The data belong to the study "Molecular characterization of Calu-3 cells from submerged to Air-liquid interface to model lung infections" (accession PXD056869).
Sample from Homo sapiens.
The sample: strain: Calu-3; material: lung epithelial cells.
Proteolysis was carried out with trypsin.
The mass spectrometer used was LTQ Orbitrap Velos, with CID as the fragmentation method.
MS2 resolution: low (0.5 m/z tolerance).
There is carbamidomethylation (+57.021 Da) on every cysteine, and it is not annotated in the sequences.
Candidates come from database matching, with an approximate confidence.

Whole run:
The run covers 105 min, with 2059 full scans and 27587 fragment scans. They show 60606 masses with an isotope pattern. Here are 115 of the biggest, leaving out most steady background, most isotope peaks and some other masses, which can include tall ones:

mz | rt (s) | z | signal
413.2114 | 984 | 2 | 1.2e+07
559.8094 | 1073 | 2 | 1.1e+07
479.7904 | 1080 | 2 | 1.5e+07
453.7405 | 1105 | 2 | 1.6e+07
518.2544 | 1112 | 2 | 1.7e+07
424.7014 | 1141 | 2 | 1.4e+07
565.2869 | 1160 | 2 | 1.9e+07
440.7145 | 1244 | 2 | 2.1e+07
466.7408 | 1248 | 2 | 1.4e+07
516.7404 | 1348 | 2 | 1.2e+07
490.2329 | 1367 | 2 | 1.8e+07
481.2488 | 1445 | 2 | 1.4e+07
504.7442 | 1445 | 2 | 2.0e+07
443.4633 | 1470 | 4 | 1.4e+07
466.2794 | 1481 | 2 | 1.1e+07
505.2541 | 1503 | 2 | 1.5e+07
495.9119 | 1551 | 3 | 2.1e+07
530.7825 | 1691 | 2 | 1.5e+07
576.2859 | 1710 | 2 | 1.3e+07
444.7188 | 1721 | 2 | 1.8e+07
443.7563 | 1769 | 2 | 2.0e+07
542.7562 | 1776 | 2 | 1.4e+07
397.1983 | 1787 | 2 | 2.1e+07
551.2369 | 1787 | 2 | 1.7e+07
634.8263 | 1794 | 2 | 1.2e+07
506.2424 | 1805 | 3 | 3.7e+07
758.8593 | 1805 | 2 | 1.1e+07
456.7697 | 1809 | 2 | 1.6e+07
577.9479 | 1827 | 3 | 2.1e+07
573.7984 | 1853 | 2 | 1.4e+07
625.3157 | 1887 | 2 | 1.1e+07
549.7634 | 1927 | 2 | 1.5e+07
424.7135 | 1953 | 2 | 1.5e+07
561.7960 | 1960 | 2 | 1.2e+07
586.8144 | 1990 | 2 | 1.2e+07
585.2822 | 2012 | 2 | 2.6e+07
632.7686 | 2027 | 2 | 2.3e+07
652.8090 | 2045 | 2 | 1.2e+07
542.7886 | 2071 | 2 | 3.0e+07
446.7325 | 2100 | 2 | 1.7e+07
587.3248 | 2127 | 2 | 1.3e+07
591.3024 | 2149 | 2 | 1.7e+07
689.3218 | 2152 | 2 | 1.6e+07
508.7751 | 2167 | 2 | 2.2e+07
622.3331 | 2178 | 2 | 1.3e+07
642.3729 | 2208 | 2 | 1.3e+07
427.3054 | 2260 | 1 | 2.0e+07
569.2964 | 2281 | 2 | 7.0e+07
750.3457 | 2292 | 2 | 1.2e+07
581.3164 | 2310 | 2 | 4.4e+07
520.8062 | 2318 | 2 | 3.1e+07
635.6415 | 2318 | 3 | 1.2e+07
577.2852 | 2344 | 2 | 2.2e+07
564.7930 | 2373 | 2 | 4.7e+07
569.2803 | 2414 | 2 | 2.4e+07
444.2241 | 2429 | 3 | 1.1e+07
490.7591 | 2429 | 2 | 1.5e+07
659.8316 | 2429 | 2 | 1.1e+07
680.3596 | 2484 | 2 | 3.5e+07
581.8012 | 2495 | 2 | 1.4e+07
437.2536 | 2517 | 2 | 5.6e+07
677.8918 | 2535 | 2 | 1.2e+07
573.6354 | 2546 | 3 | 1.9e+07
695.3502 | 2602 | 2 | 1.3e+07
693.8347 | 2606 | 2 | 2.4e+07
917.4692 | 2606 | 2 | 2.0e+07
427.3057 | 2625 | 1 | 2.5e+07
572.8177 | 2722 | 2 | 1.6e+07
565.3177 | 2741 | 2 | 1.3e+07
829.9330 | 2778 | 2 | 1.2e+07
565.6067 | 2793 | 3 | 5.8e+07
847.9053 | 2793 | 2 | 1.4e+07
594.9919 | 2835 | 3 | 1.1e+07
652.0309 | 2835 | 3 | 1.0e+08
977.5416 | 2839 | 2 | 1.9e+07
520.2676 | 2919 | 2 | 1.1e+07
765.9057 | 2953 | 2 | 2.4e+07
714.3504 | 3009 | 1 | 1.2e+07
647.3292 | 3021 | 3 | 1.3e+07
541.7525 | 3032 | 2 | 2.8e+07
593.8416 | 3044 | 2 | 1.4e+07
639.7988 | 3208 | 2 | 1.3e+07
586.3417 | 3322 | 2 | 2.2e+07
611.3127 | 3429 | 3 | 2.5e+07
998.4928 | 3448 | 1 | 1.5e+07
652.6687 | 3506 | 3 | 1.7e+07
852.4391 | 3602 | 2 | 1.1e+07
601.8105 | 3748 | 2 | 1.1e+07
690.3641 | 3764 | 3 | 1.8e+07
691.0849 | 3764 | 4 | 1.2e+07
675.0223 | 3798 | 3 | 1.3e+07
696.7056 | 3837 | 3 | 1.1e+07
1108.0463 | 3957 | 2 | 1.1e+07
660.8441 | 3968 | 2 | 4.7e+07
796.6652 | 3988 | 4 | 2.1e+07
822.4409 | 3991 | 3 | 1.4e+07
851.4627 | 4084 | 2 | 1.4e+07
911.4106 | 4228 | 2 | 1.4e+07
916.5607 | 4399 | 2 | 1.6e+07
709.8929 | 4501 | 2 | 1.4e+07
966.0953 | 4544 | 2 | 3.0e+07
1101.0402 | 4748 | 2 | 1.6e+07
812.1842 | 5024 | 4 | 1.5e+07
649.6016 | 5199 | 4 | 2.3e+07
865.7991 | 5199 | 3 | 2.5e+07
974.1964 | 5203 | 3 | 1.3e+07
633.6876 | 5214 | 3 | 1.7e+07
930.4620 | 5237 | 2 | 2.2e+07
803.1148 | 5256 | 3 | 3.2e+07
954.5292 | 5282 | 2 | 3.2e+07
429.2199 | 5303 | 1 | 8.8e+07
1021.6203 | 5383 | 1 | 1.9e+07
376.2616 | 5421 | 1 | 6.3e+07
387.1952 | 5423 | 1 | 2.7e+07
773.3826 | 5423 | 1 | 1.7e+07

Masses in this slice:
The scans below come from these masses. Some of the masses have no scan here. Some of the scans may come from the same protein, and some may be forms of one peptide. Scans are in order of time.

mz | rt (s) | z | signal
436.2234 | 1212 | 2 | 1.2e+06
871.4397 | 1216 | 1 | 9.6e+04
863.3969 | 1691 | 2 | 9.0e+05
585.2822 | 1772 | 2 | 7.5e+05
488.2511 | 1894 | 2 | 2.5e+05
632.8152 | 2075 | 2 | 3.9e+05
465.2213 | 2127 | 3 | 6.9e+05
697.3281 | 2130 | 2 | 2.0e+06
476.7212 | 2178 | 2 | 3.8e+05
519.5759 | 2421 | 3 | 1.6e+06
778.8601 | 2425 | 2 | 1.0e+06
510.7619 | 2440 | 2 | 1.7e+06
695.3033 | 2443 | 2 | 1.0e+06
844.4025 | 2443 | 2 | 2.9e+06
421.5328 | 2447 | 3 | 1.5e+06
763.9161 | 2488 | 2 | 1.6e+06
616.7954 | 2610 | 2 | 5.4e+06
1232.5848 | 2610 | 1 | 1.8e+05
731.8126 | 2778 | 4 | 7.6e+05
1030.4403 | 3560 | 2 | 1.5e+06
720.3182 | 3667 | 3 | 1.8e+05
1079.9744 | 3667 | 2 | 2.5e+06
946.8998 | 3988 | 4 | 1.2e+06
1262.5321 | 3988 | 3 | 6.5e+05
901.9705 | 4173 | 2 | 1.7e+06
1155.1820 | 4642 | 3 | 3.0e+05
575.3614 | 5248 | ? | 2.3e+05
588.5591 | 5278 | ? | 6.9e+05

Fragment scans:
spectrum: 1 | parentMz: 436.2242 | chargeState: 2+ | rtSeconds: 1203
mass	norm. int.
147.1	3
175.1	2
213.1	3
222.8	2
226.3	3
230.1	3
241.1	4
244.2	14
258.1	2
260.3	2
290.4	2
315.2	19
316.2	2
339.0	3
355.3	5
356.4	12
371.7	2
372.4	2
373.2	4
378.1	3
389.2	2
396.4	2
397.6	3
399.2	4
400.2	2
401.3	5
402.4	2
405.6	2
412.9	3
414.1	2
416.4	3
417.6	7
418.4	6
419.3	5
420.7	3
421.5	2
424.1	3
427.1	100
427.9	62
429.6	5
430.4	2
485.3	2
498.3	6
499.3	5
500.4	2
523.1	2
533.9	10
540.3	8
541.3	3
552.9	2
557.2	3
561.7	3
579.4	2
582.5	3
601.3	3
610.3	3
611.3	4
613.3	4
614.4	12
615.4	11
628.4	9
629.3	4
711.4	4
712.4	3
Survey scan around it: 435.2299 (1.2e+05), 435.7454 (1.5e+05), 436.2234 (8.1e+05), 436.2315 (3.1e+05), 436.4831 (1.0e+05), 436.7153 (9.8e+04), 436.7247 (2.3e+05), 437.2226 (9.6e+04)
Peptide call: CPDALAPK (99%)
Source protein: Mucin-5B (MUC5B, Q9HC84) (or a close relative)
Peak assignments:
147.1: y1
244.2: y2
315.2: y3
614.4: y6
711.4: y7
356.4: y7++
258.1: b2
373.2: b3
557.2: b5
628.4: b6
610.3: b6-H2O
230.1: a2
427.1: parent-H2O++
629.3: b6 iso1

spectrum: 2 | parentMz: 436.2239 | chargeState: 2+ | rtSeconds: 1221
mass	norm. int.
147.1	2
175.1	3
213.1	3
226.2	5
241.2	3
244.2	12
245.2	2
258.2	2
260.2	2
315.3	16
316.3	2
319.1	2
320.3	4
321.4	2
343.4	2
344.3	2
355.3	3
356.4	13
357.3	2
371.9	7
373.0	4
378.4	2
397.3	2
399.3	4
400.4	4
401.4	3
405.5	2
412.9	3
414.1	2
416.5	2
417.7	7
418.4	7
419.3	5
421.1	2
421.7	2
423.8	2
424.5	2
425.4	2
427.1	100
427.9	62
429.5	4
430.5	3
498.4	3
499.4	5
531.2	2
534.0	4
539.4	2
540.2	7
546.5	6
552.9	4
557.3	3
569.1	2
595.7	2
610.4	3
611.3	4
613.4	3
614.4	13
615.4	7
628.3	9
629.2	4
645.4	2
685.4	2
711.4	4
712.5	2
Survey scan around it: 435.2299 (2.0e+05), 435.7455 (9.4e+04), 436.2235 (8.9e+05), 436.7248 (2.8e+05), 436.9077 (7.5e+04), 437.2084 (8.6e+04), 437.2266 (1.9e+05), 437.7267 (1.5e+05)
The same precursor as scan 1 and at about the same time. Shared peaks include scan 1's b2, b5, b6, y2, y3, y6, y7 and y7++.
Peptide call: CPDALAPK (99%)
Source protein: Mucin-5B (MUC5B, Q9HC84) (or a close relative)
Peak assignments:
244.2: y2
315.3: y3
499.4: y5
614.4: y6
711.4: y7
356.4: y7++
258.2: b2
557.3: b5
628.3: b6
226.2: y2-H2O
610.4: b6-H2O
427.1: parent-H2O++
615.4: y6 iso1
629.2: b6 iso1
712.5: y7 iso1

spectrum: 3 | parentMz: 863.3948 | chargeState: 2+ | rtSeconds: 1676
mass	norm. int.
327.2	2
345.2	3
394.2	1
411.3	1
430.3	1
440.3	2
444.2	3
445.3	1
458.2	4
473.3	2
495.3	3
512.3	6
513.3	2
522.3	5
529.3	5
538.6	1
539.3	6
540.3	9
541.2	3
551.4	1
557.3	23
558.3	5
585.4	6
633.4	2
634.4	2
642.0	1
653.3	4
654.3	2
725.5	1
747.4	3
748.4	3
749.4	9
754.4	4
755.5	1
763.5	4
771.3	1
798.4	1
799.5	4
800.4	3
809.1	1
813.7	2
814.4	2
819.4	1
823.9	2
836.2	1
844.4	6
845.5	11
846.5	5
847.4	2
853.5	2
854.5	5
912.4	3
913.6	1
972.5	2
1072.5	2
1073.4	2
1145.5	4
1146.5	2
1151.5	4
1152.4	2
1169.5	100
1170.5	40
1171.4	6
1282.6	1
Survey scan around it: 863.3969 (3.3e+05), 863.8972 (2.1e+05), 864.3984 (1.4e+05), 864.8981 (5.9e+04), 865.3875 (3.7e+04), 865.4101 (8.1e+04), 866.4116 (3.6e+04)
Peptide call: VTENIPCGTTGTTCSK (99%)
Source protein: Mucin-5B (MUC5B, Q9HC84)
Peak assignments:
394.2: y3
495.3: y4
653.3: y6
754.4: y7
912.4: y9
1169.5: y11
585.4: y11++
763.5: y14++
444.2: b4
557.3: b5
972.5: b9
1151.5: y11-H2O
539.3: b5-H2O
540.3: b5-NH3
529.3: a5
541.2: b5-NH3 iso1
558.3: b5 iso1
654.3: y6 iso1
755.5: y7 iso1
913.6: y9 iso1
1170.5: y11 iso1

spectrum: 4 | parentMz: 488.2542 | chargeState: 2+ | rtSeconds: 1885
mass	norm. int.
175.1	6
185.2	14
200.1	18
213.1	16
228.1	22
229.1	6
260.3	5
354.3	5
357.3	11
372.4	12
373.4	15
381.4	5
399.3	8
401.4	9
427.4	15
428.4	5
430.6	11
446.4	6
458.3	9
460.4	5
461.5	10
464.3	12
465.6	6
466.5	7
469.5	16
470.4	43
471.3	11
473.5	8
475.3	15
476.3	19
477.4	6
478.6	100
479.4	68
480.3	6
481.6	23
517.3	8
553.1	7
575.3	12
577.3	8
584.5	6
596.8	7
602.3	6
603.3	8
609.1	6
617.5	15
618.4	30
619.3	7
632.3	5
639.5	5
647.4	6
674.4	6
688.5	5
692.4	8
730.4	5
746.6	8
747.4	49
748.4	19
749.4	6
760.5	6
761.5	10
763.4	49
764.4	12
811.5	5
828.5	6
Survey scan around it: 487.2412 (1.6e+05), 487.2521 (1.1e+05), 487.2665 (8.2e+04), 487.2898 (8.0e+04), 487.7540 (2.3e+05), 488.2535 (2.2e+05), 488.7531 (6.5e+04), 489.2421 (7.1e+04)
Peptide call: VLADIECR (98%)
Source protein: Mucin-5B (MUC5B, Q9HC84)
Peak assignments:
175.1: y1
464.3: y3
577.3: y4
692.4: y5
763.4: y6
213.1: b2
399.3: b4
674.4: y5-H2O
381.4: b4-H2O
185.2: a2
764.4: y6 iso1

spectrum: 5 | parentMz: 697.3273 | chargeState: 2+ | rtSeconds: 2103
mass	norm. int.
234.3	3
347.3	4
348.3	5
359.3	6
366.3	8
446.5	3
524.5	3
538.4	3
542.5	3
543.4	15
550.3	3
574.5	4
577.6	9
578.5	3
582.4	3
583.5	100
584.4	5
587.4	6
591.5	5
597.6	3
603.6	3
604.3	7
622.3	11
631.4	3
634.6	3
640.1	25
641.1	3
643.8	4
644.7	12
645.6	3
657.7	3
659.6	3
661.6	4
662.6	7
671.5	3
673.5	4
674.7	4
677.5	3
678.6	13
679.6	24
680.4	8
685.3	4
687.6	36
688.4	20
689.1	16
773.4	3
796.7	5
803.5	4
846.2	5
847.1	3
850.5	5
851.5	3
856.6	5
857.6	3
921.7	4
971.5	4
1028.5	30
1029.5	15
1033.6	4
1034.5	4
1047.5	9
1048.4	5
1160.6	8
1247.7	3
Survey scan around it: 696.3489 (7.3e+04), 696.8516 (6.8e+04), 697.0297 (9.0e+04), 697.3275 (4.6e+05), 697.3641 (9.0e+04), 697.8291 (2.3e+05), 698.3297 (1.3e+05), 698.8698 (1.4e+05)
Peptide call: DLHGDCSYVLSK (99%)
Source protein: Mucin-5B (MUC5B, Q9HC84)
Peak assignments:
234.3: y2
347.3: y3
446.5: y4
856.6: y7
971.5: y8
1028.5: y9
583.5: y10++
640.1: y11++
366.3: b3
538.4: b5
1047.5: b9
1160.6: b10
1247.7: b11
591.5: y5-H2O
348.3: b3-H2O
689.1: parent-NH3++
857.6: y7 iso1
1048.4: b9 iso1

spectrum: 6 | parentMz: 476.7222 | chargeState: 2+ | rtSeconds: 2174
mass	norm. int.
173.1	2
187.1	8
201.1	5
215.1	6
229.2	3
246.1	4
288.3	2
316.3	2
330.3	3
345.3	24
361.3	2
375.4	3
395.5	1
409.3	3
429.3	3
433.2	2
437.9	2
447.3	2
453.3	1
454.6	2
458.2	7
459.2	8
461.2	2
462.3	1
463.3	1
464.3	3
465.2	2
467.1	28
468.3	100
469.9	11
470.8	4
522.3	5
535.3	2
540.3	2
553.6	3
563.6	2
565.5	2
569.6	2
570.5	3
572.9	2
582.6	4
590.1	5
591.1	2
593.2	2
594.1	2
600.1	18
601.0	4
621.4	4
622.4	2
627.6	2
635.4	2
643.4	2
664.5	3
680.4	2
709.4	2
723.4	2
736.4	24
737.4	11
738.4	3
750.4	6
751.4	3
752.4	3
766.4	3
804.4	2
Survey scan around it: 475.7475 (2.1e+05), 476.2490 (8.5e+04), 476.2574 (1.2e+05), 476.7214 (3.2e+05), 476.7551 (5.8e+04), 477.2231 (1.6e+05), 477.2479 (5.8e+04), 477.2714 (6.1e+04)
Peptide call: WGDFHYK (80%)
Source protein: Mucin-5B (MUC5B, Q9HC84), if the peptide is right
Peak assignments:
709.4: y5
766.4: y6

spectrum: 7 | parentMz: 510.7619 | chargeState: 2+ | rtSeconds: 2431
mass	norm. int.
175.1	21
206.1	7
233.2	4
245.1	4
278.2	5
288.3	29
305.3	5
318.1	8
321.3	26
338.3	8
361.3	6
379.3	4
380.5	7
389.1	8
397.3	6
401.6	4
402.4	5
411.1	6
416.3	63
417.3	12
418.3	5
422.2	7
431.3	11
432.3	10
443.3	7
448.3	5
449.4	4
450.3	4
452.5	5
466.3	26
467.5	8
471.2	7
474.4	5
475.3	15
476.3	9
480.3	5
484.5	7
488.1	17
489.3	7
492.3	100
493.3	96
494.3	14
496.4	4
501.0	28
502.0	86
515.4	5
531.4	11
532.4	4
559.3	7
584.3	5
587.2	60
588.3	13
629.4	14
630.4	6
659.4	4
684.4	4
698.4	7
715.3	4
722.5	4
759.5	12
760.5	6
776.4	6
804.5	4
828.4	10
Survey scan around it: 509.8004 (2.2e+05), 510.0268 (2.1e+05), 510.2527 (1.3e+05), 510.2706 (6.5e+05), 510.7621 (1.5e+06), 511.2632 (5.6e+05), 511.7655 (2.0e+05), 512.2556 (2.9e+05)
Peptide call: EDFNVQLR (99%)
Source protein: Mucin-5B (MUC5B, Q9HC84)
Peak assignments:
175.1: y1
288.3: y2
416.3: y3
515.4: y4
629.4: y5
776.4: y6
245.1: b2
759.5: y6-NH3
587.2: b5-H2O
715.3: b6-H2O
828.4: b7-H2O
502.0: parent-H2O++
417.3: y3 iso1
630.4: y5 iso1
760.5: y6-NH3 iso1

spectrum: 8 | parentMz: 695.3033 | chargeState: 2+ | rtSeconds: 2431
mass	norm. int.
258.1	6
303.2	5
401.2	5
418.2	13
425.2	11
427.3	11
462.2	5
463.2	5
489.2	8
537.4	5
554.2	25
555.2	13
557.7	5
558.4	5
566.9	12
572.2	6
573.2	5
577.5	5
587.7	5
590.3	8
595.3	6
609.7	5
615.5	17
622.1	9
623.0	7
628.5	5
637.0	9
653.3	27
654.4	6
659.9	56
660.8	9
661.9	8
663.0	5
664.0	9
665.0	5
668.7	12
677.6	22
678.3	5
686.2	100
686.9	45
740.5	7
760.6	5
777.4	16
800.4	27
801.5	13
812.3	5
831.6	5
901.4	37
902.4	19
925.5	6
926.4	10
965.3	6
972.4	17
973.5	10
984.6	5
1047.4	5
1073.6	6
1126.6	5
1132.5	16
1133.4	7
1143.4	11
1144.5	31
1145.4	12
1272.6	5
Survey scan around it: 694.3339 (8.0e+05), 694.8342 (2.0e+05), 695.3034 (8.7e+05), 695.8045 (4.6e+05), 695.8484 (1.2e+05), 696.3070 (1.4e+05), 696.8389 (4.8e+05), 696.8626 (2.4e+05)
Peptide call: CPCATFVEYSR (99%)
Source protein: Mucin-5B (MUC5B, Q9HC84)
Peak assignments:
425.2: y3
554.2: y4
653.3: y5
800.4: y6
901.4: y7
972.4: y8
1132.5: y9
566.9: y9++
615.5: y10++
258.1: b2
418.2: b3
489.2: b4
590.3: b5
965.3: b8
572.2: b5-H2O
686.2: parent-H2O++
654.4: y5 iso1
801.5: y6 iso1
902.4: y7 iso1
973.5: y8 iso1
1133.4: y9 iso1

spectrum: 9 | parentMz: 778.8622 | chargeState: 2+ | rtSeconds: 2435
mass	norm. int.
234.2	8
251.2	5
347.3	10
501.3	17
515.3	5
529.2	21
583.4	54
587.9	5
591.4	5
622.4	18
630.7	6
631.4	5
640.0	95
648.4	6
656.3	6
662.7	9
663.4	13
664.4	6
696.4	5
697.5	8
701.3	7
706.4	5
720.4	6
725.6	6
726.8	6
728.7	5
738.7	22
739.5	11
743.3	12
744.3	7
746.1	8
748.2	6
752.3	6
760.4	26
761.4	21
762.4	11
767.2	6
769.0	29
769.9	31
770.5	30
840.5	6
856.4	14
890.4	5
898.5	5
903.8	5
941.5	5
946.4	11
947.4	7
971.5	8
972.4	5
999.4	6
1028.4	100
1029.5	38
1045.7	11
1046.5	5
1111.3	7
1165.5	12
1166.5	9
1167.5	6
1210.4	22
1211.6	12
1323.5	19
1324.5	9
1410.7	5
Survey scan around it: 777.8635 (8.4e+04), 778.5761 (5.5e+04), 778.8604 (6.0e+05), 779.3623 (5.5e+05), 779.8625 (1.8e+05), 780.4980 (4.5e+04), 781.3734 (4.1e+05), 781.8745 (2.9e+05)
Against scan 5, this peptide measures about 163.07 Da heavier. Shared peaks include scan 5's y2, y3, y7, y8, y9, y10++ and y11++. Shifted by that mass: scan 5's b3 to 529.2 (b4 here), b5 to 701.3 (b6 here), b9 to 1210.4 (b10 here), b10 to 1323.5 (b11 here), b11 to 1410.7 (b12 here).
Peptide call: YDLHGDCSYVLSK (99%)
Source protein: Mucin-5B (MUC5B, Q9HC84)
Peak assignments:
234.2: y2
347.3: y3
696.4: y6
856.4: y7
971.5: y8
1028.4: y9
1165.5: y10
583.4: y10++
640.0: y11++
697.5: y12++
529.2: b4
701.3: b6
1111.3: b9
1210.4: b10
1323.5: b11
1410.7: b12
591.4: y5-H2O
251.2: a2
501.3: a4
769.9: parent-H2O++
972.4: y8 iso1
1029.5: y9 iso1
1166.5: y10 iso1
1211.6: b10 iso1
1324.5: b11 iso1

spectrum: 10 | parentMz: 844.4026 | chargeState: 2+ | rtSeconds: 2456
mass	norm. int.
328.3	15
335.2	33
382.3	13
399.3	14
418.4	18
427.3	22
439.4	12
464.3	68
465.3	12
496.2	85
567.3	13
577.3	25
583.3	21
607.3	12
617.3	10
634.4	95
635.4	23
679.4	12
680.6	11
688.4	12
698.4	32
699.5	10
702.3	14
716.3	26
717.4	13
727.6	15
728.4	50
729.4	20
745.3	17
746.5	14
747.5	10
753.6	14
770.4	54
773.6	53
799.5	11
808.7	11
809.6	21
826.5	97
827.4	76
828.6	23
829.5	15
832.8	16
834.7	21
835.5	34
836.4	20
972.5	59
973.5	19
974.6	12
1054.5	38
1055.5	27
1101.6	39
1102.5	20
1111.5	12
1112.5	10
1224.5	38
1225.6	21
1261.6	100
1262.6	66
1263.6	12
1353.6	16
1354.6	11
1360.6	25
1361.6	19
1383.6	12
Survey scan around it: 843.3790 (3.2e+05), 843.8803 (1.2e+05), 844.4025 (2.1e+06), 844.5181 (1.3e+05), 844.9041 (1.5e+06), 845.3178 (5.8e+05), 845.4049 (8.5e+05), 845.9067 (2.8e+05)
Peptide call: AAGGAVCEQPLGLECR (99%)
Source protein: Mucin-5B (MUC5B, Q9HC84)
Peak assignments:
335.2: y2
464.3: y3
577.3: y4
634.4: y5
972.5: y8
1101.6: y9
1261.6: y10
1360.6: y11
773.6: y14++
328.3: b5
427.3: b6
1054.5: b11
1111.5: b12
1224.5: b13
1353.6: b14
617.3: y5-NH3
698.4: b8-H2O
399.3: a6
688.4: a8
716.3: b8 or y12++
826.5: y7-H2O or b9-H2O
835.5: parent-H2O++
465.3: y3 iso1
635.4: y5 iso1
699.5: b8-H2O iso1
973.5: y8 iso1
1055.5: b11 iso1
1102.5: y9 iso1
1112.5: b12 iso1
1225.6: b13 iso1
1262.6: y10 iso1
1354.6: b14 iso1
1361.6: y11 iso1

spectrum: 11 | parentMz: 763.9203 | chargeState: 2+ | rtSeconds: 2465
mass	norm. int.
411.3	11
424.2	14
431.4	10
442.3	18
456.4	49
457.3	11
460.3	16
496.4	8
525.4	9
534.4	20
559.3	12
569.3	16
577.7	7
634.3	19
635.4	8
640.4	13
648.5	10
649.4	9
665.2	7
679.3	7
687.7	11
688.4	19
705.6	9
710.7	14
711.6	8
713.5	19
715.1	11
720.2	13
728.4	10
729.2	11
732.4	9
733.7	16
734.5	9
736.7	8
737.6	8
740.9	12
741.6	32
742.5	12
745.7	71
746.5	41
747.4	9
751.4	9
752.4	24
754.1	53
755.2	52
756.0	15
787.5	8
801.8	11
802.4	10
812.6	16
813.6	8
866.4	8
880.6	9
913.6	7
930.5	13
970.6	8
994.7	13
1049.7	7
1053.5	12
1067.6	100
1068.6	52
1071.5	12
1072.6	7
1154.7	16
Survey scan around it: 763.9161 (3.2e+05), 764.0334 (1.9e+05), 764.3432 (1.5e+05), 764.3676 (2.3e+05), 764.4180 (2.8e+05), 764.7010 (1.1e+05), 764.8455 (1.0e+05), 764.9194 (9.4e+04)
Peptide call: TPSSSPGTATALPALR (99%)
Source protein: Mucin-5B (MUC5B, Q9HC84)
Peak assignments:
456.4: y4
640.4: y6
741.6: y7
812.6: y8
913.6: y9
970.6: y10
1067.6: y11
534.4: y11++
1154.7: y12
577.7: y12++
665.2: y14++
713.5: y15++
460.3: b5
1071.5: b12
1049.7: y11-H2O
442.3: b5-H2O
1053.5: b12-H2O
930.5: a11
457.3: y4 iso1
742.5: y7 iso1
813.6: y8 iso1
1068.6: y11 iso1
1072.6: b12 iso1

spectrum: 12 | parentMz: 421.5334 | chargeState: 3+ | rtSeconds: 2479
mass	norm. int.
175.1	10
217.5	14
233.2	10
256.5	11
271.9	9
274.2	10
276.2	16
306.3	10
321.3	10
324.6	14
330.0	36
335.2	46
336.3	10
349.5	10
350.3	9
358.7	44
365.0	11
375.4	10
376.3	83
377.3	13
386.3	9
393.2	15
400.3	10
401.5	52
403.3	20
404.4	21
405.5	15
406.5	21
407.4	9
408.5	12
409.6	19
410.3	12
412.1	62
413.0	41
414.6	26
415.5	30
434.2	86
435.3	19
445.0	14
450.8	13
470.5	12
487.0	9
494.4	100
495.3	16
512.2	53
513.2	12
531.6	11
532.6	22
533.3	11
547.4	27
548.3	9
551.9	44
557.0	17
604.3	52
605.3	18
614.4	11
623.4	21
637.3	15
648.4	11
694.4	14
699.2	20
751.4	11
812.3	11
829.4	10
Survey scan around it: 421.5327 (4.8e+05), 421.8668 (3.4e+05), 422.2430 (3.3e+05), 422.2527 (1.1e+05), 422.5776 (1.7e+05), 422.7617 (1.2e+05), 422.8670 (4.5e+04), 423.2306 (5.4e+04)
Peptide call: CDVHFGLVCR (99%)
Source protein: Mucin-5B (MUC5B, Q9HC84)
Peak assignments:
175.1: y1
335.2: y2
434.2: y3
547.4: y4
604.3: y5
751.4: y6
376.3: y6++
445.0: y7++
494.4: y8++
551.9: y9++
276.2: b2
512.2: b4
358.7: b6++
829.4: b7
330.0: b5++ or y8+++
435.3: y3 iso1
513.2: b4 iso1
548.3: y4 iso1
605.3: y5 iso1

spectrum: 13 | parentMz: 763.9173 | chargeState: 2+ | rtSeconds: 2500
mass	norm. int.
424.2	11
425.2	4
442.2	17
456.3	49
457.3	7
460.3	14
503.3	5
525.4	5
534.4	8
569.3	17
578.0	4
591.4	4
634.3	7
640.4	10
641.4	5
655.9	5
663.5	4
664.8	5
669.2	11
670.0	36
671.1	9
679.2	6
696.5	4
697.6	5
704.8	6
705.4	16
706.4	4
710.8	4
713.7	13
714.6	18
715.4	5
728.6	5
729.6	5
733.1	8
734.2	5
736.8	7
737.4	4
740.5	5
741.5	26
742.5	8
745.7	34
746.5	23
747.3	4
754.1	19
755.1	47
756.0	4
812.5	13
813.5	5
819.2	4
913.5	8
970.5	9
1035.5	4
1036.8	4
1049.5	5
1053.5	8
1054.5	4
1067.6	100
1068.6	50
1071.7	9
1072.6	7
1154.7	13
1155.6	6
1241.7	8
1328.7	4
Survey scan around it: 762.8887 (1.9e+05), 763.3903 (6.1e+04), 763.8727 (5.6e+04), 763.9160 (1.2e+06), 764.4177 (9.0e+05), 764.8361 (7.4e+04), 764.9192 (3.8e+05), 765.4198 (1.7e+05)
The same precursor as scan 11. Recurring here: scan 11's y8, y9, y10, y11, y11++, y12, y12++ and y15++.
Peptide call: TPSSSPGTATALPALR (99%)
Source protein: Mucin-5B (MUC5B, Q9HC84)
Peak assignments:
456.3: y4
569.3: y5
640.4: y6
741.5: y7
812.5: y8
913.5: y9
970.5: y10
1067.6: y11
534.4: y11++
1154.7: y12
578.0: y12++
1241.7: y13
1328.7: y14
713.7: y15++
460.3: b5
715.4: b8
1071.7: b12
442.2: b5-H2O
1053.5: b12-H2O
755.1: parent-H2O++
641.4: y6 iso1
742.5: y7 iso1
813.5: y8 iso1
1054.5: b12-H2O iso1
1068.6: y11 iso1
1072.6: b12 iso1
1155.6: y12 iso1

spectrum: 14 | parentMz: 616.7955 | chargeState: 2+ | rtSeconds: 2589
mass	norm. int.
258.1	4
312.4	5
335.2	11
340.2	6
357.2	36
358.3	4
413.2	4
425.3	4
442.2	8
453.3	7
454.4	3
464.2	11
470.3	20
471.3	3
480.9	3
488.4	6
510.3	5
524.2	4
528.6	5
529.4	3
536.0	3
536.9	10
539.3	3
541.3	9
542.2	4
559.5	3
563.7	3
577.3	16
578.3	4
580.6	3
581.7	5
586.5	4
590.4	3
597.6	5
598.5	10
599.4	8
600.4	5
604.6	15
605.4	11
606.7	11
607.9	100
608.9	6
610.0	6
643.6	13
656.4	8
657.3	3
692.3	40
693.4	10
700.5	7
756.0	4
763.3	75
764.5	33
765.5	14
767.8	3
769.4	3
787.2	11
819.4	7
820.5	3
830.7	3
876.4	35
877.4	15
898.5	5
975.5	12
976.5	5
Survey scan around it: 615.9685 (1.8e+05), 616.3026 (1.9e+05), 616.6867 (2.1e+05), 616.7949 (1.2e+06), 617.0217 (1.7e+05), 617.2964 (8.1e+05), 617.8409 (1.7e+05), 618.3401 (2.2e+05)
Against scan 4, the neutral mass is about 257.08 Da heavier. Shared peaks include that scan's y3, y4, y5 and y6. Moved by the same mass: scan 4's b2 to 470.3 (b4 here), b4 to 656.4 (b6 here).
Peptide call: CPVLADIECR (99%)
Source protein: Mucin-5B (MUC5B, Q9HC84)
Peak assignments:
335.2: y2
464.2: y3
577.3: y4
692.3: y5
763.3: y6
876.4: y7
975.5: y8
536.9: y9++
258.1: b2
357.2: b3
470.3: b4
541.3: b5
656.4: b6
769.4: b7
898.5: b8
442.2: a4
607.9: parent-H2O++
358.3: b3 iso1
471.3: b4 iso1
542.2: b5 iso1
578.3: y4 iso1
657.3: b6 iso1
693.4: y5 iso1
764.5: y6 iso1
877.4: y7 iso1
976.5: y8 iso1

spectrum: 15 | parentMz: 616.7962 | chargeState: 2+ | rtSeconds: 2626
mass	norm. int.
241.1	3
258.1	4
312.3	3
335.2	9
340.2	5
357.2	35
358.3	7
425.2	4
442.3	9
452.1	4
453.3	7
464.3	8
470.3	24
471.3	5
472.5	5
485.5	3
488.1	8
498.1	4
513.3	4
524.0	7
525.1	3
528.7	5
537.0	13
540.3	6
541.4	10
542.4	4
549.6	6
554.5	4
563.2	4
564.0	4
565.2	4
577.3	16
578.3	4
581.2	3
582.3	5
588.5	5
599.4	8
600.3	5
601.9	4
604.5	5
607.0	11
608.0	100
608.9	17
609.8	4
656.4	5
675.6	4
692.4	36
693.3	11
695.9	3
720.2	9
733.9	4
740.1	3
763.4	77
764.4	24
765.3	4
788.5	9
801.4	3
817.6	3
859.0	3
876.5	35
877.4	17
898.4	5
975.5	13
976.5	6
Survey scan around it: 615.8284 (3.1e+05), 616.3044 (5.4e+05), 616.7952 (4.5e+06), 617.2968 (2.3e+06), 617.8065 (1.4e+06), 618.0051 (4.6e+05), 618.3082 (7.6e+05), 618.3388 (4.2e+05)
The same precursor as scan 14. Recurring here: that scan's y2, y3, y4, y5, y6, y7, y8 and y9++.
Peptide call: CPVLADIECR (99%)
Source protein: Mucin-5B (MUC5B, Q9HC84)
Peak assignments:
335.2: y2
464.3: y3
577.3: y4
692.4: y5
763.4: y6
876.5: y7
975.5: y8
537.0: y9++
258.1: b2
357.2: b3
470.3: b4
541.4: b5
656.4: b6
898.4: b8
442.3: a4
513.3: a5
608.0: parent-H2O++
358.3: b3 iso1
471.3: b4 iso1
542.4: b5 iso1
578.3: y4 iso1
693.3: y5 iso1
764.4: y6 iso1
877.4: y7 iso1
976.5: y8 iso1

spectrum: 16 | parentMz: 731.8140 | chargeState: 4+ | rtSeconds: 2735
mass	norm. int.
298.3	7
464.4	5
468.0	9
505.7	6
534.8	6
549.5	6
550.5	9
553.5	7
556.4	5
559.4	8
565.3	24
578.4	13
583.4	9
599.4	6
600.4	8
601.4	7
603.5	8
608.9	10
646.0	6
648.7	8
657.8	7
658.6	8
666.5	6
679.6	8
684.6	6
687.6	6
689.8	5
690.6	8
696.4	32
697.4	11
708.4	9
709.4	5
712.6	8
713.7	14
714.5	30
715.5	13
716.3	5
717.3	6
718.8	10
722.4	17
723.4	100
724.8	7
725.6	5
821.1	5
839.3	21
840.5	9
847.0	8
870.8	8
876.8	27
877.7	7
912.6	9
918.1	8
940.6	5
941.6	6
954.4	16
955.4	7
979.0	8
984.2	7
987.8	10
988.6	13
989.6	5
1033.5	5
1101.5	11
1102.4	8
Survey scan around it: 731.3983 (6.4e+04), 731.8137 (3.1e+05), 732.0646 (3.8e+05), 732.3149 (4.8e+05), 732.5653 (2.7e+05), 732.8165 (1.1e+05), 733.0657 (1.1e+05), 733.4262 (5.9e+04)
Peptide call: CHSIINPKPFHSNCMFDTCNCER (99%)
Source protein: Mucin-5B (MUC5B, Q9HC84)
Peak assignments:
464.4: y3
578.4: y4
839.3: y6
954.4: y7
1101.5: y8
987.8: y15++
876.8: y21+++
298.3: b2
666.5: b11++
847.0: b14++
565.3: b14+++
912.6: b15++
608.9: b15+++
696.4: b17+++
708.4: b6-NH3
583.4: a5
709.4: b6-NH3 iso1
840.5: y6 iso1
955.4: y7 iso1
1102.4: y8 iso1

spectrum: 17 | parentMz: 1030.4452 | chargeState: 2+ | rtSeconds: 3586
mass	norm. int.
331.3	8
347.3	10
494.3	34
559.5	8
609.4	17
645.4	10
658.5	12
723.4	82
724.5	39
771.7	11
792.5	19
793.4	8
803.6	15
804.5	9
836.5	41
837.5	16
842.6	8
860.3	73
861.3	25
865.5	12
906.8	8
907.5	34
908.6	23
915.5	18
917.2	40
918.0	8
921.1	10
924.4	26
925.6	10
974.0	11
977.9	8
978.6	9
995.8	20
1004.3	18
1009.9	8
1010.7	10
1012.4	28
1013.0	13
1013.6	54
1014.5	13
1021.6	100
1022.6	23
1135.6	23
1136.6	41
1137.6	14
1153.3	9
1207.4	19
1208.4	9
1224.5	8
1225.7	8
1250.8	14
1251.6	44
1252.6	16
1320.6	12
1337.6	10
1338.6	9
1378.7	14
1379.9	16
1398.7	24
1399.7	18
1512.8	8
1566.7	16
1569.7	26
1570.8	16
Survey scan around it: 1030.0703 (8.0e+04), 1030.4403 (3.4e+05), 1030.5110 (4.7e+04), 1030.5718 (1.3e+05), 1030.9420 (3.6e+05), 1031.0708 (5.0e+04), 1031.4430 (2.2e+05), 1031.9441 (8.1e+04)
Peptide call: CGLCGNFDDNAINDFATR (99%)
Source protein: Mucin-5B (MUC5B, Q9HC84)
Peak assignments:
347.3: y3
494.3: y4
609.4: y5
723.4: y6
836.5: y7
907.5: y8
1136.6: y10
1251.6: y11
1398.7: y12
1512.8: y13
1569.7: y14
865.5: y15++
331.3: b3
924.4: b8
1224.5: b11
1337.6: b12
1566.7: b14
792.5: b7-NH3
1207.4: b11-NH3
1320.6: b12-NH3
724.5: y6 iso1
793.4: b7-NH3 iso1
837.5: y7 iso1
908.6: y8 iso1
925.6: b8 iso1
1137.6: y10 iso1
1208.4: b11-NH3 iso1
1252.6: y11 iso1
1338.6: b12 iso1
1399.7: y12 iso1
1570.8: y14 iso1

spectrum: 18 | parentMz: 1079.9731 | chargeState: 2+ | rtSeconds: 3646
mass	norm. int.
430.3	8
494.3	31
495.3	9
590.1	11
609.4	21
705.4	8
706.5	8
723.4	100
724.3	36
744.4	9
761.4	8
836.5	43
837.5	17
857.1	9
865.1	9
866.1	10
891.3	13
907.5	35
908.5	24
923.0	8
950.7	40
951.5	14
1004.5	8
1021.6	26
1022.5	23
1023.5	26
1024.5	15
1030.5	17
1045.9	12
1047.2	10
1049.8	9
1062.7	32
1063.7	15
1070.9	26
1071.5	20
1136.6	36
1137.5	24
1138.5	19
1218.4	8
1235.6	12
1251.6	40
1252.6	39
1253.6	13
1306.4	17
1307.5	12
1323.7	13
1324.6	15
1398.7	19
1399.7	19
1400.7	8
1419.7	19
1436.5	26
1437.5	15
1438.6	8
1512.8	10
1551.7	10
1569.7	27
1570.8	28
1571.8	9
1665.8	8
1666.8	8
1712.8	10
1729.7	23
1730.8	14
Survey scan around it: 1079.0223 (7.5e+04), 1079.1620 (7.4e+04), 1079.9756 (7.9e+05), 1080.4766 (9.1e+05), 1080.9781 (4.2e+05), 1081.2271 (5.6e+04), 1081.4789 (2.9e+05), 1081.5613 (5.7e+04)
Relative to scan 17, the neutral mass is about 99.06 Da heavier. The peaks in common include that scan's y6, y7, y8, y10, y11, y12, y13 and y14. Shifted by that mass: that scan's b3 to 430.3 (b4 here), b8 to 1023.5 (b9 here), b11 to 1323.7 (b12 here), b12 to 1436.5 (b13 here), b14 to 1665.8 (b15 here).
Peptide call: VCGLCGNFDDNAINDFATR (99%)
Source protein: Mucin-5B (MUC5B, Q9HC84)
Peak assignments:
494.3: y4
609.4: y5
723.4: y6
836.5: y7
907.5: y8
1021.6: y9
1136.6: y10
1251.6: y11
1398.7: y12
1512.8: y13
1569.7: y14
1729.7: y15
950.7: y17++
1030.5: y18++
430.3: b4
761.4: b7
1023.5: b9
1323.7: b12
1436.5: b13
1665.8: b15
705.4: y6-H2O
1004.5: y9-NH3
1551.7: y14-H2O
744.4: b7-NH3
1306.4: b12-NH3
1070.9: parent-H2O++
495.3: y4 iso1
724.3: y6 iso1
837.5: y7 iso1
1024.5: b9 iso1
1137.5: y10 iso1
1307.5: b12-NH3 iso1
1399.7: y12 iso1
1437.5: b13 iso1
1570.8: y14 iso1
1666.8: b15 iso1
1730.8: y15 iso1

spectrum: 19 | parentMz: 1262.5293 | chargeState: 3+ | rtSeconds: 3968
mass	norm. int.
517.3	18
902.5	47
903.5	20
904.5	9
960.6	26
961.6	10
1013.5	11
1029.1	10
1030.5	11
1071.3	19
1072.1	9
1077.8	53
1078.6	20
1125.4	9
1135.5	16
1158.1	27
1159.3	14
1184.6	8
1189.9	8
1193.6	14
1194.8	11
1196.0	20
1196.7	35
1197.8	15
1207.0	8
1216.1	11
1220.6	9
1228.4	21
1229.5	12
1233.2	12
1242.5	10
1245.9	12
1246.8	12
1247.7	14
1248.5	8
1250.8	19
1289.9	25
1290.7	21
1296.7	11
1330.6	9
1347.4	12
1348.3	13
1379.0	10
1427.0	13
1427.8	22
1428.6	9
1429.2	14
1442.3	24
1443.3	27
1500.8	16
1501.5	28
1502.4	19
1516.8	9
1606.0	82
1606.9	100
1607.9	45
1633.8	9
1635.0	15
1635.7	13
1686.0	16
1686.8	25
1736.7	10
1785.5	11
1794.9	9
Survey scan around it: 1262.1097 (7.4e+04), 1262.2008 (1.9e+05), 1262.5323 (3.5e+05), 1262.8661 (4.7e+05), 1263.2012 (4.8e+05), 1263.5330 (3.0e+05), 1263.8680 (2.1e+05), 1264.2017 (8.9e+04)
Peptide call: TPDTCPLFCDFYN[+0.9840]PHGGCEWHYQPCGAPCLK (75%) / TPDTCPLFCDFYNPHGGCEWHYQPCGAPCLK picked at isotope +1 (5%)
Deamidation and a 13C precursor both add about 1 Da.
Source protein: Mucin-5B (MUC5B, Q9HC84)
Peak assignments (first sequence):
517.3: y4
902.5: y8
1030.5: y9
1193.6: y10
1330.6: y11
1516.8: y12
960.6: y16++
1029.1: y17++
1077.8: y18++
1289.9: y21++
1347.4: y22++
1427.8: y23++
1501.5: y24++
1606.0: y26++
1736.7: y28++
1196.7: y29+++
1228.4: b20++
1379.0: b22++
1013.5: y9-NH3
1071.3: b18++ or y26+++
1135.5: b19++ or y19++
903.5: y8 iso1
1194.8: y10 iso1

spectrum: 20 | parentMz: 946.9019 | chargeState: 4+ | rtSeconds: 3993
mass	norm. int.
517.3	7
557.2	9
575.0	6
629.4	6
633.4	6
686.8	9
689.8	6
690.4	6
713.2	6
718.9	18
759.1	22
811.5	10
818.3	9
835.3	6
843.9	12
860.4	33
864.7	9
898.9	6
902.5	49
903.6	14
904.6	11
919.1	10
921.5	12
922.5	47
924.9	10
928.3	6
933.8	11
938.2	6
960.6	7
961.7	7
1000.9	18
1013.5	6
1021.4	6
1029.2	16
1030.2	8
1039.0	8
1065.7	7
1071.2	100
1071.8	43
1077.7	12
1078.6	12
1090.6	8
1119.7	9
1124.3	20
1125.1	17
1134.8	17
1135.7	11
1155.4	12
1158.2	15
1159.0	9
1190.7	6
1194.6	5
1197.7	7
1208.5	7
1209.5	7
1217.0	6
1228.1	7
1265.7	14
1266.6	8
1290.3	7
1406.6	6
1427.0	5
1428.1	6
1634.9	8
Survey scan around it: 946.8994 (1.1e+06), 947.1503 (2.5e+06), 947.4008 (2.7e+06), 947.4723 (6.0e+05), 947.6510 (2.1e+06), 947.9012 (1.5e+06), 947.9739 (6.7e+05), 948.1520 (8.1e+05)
Peptide call: TPDTCPLFCDFYNPHGGCEWHYQPCGAPCLK (99%)
Source protein: Mucin-5B (MUC5B, Q9HC84)
Peak assignments:
517.3: y4
902.5: y8
960.6: y16++
1029.2: y17++
1077.7: y18++
718.9: y18+++
860.4: y21+++
1427.0: y23++
1000.9: y24+++
1124.3: y27+++
1158.2: y28+++
933.8: b15++
1228.1: b20++
919.1: b22+++
1634.9: b27++
1013.5: y9-NH3
557.2: b5-H2O
864.7: b21+++ or b14++
924.9: b15-NH3++ or b15-H2O++
1134.8: y19++ or b19++
903.6: y8 iso1

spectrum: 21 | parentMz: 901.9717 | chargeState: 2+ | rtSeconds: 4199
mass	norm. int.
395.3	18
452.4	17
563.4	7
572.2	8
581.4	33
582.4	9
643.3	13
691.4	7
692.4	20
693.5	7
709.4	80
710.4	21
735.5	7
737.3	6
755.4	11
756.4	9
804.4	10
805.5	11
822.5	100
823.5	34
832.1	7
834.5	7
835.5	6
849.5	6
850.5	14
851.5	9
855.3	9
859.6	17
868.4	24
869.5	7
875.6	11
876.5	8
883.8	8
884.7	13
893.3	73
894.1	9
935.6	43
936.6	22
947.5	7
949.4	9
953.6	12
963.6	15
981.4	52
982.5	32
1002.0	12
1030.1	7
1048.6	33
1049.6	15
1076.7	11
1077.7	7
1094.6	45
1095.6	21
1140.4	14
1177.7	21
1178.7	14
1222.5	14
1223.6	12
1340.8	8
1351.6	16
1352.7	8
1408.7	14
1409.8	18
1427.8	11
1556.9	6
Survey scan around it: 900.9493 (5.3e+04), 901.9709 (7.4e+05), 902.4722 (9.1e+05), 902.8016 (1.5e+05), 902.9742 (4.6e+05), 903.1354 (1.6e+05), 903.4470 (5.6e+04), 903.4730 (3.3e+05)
Peptide call: FVESYELILQEGTFK (99%)
Source protein: Mucin-5B (MUC5B, Q9HC84)
Peak assignments:
395.3: y3
452.4: y4
581.4: y5
709.4: y6
822.5: y7
935.6: y8
1048.6: y9
1177.7: y10
1340.8: y11
1427.8: y12
1556.9: y13
755.4: b6
868.4: b7
981.4: b8
1094.6: b9
1351.6: b11
1408.7: b12
563.4: y5-H2O
691.4: y6-H2O
692.4: y6-NH3
804.4: y7-H2O
805.5: y7-NH3
1409.8: y12-H2O
737.3: b6-H2O
1076.7: b9-H2O
893.3: parent-H2O++
582.4: y5 iso1
693.5: y6-NH3 iso1
710.4: y6 iso1
823.5: y7 iso1
869.5: b7 iso1
936.6: y8 iso1
982.5: b8 iso1
1049.6: y9 iso1
1077.7: b9-H2O iso1
1095.6: b9 iso1
1178.7: y10 iso1
1352.7: b11 iso1

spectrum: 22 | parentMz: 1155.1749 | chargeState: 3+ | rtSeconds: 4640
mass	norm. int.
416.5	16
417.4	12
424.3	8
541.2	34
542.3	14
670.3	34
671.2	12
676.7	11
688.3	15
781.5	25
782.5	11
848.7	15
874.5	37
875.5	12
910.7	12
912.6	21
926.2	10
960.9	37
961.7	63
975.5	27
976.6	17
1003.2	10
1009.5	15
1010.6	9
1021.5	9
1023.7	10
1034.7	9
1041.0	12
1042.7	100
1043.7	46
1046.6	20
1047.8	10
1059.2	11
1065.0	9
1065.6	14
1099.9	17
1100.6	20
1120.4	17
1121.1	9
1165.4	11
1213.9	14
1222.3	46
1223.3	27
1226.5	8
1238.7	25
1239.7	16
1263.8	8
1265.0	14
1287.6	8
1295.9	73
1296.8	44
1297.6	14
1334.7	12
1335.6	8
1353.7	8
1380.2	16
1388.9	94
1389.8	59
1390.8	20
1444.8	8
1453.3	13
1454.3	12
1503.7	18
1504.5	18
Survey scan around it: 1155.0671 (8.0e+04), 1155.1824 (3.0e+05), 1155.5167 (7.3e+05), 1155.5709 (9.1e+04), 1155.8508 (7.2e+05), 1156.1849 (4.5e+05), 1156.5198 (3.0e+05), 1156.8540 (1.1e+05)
Peptide call: CQ[-17.0265]WTEWFDEDYPKSEQLGGDVESYDKIR (75%)
Source protein: Mucin-5B (MUC5B, Q9HC84), if the peptide is right
Peak assignments:
416.5: y3
781.5: y6
910.7: y7
1009.5: y8
1238.7: y11
848.7: y15++
912.6: y16++
960.9: y17++
1042.7: y18++
1222.3: y21++
1295.9: y22++
1388.9: y23++
1453.3: y24++
1503.7: y25++
688.3: b5
874.5: b6
1021.5: b7
1334.7: y12-NH3
541.2: b4-H2O
670.3: b5-H2O
671.2: b5-H2O iso1
782.5: y6 iso1
875.5: b6 iso1
1010.6: y8 iso1
1239.7: y11 iso1
1335.6: y12-NH3 iso1

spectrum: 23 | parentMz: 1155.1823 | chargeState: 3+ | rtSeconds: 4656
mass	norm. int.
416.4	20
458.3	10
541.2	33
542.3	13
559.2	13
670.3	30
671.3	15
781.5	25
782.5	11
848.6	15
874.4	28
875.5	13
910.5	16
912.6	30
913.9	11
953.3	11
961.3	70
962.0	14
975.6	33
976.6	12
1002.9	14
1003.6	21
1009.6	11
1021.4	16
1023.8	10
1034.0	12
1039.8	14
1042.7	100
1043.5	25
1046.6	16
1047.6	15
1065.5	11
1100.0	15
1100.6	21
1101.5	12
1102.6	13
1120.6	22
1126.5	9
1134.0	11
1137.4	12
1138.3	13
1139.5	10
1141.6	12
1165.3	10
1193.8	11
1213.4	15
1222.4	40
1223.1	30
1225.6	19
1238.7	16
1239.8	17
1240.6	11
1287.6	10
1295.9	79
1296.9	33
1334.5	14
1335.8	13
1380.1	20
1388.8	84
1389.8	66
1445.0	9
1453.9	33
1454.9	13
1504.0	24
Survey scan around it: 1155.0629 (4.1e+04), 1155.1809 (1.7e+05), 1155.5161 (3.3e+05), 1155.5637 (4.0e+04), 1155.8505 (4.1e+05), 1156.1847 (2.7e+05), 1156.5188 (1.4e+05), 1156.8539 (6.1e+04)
Peptide call: CQ[-17.0265]WTEWFDEDYPKSEQLGGDVESYDKIR (70%)
Source protein: Mucin-5B (MUC5B, Q9HC84), if the peptide is right
Peak assignments:
416.4: y3
781.5: y6
910.5: y7
1009.6: y8
1238.7: y11
848.6: y15++
912.6: y16++
961.3: y17++
1042.7: y18++
1100.0: y19++
1222.4: y21++
1295.9: y22++
1388.8: y23++
1504.0: y25++
458.3: b3
559.2: b4
874.4: b6
1021.4: b7
541.2: b4-H2O
670.3: b5-H2O
542.3: b4-H2O iso1
671.3: b5-H2O iso1
782.5: y6 iso1
875.5: b6 iso1

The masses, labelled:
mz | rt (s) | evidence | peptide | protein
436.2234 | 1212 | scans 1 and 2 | CPDALAPK | MUC5B (or a close relative)
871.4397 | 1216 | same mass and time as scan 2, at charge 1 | CPDALAPK | MUC5B (or a close relative)
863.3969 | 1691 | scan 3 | VTENIPCGTTGTTCSK | MUC5B
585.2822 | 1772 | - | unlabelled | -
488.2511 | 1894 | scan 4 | VLADIECR | MUC5B
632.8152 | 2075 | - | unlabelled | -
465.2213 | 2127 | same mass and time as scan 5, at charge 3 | DLHGDCSYVLSK | MUC5B
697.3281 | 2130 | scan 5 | DLHGDCSYVLSK | MUC5B
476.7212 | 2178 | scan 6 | WGDFHYK (uncertain) | MUC5B, if the peptide is right
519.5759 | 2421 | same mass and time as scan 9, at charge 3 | YDLHGDCSYVLSK | MUC5B
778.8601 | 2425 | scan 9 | YDLHGDCSYVLSK | MUC5B
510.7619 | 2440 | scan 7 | EDFNVQLR | MUC5B
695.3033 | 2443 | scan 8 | CPCATFVEYSR | MUC5B
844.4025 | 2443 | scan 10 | AAGGAVCEQPLGLECR | MUC5B
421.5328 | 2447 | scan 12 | CDVHFGLVCR | MUC5B
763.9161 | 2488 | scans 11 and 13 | TPSSSPGTATALPALR | MUC5B
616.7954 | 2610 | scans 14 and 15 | CPVLADIECR | MUC5B
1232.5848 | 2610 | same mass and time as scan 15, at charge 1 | CPVLADIECR | MUC5B
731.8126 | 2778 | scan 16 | CHSIINPKPFHSNCMFDTCNCER | MUC5B
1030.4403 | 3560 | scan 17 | CGLCGNFDDNAINDFATR | MUC5B
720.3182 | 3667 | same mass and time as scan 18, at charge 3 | VCGLCGNFDDNAINDFATR | MUC5B
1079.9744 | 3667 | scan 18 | VCGLCGNFDDNAINDFATR | MUC5B
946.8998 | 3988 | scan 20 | TPDTCPLFCDFYNPHGGCEWHYQPCGAPCLK | MUC5B
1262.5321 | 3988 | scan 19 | TPDTCPLFCDFYN[+0.9840]PHGGCEWHYQPCGAPCLK (uncertain) | MUC5B
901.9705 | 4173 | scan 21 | FVESYELILQEGTFK | MUC5B
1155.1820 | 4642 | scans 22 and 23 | CQ[-17.0265]WTEWFDEDYPKSEQLGGDVESYDKIR (uncertain) | MUC5B, if the peptide is right
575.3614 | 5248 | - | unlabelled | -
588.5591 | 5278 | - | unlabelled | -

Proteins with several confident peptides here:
- Scans 1, 2, 3, 4, 5, 7, 8, 9, 10, 11, 12, 13, 14, 15, 16, 17, 18, 19, 20 and 21: 16 peptides of Mucin-5B (MUC5B, Q9HC84). These scans cover residues 112-119, 297-307, 441-453, 635-657, 938-953, 958-972, 1022-1040, 1061-1068, 1147-1177, 1372-1381, 1568-1577, 1954-1969 and 2346-2361 of its 5762 residues. 1 of the peptides could also come from a close relative. Scans 6, 22 and 23 may belong here too.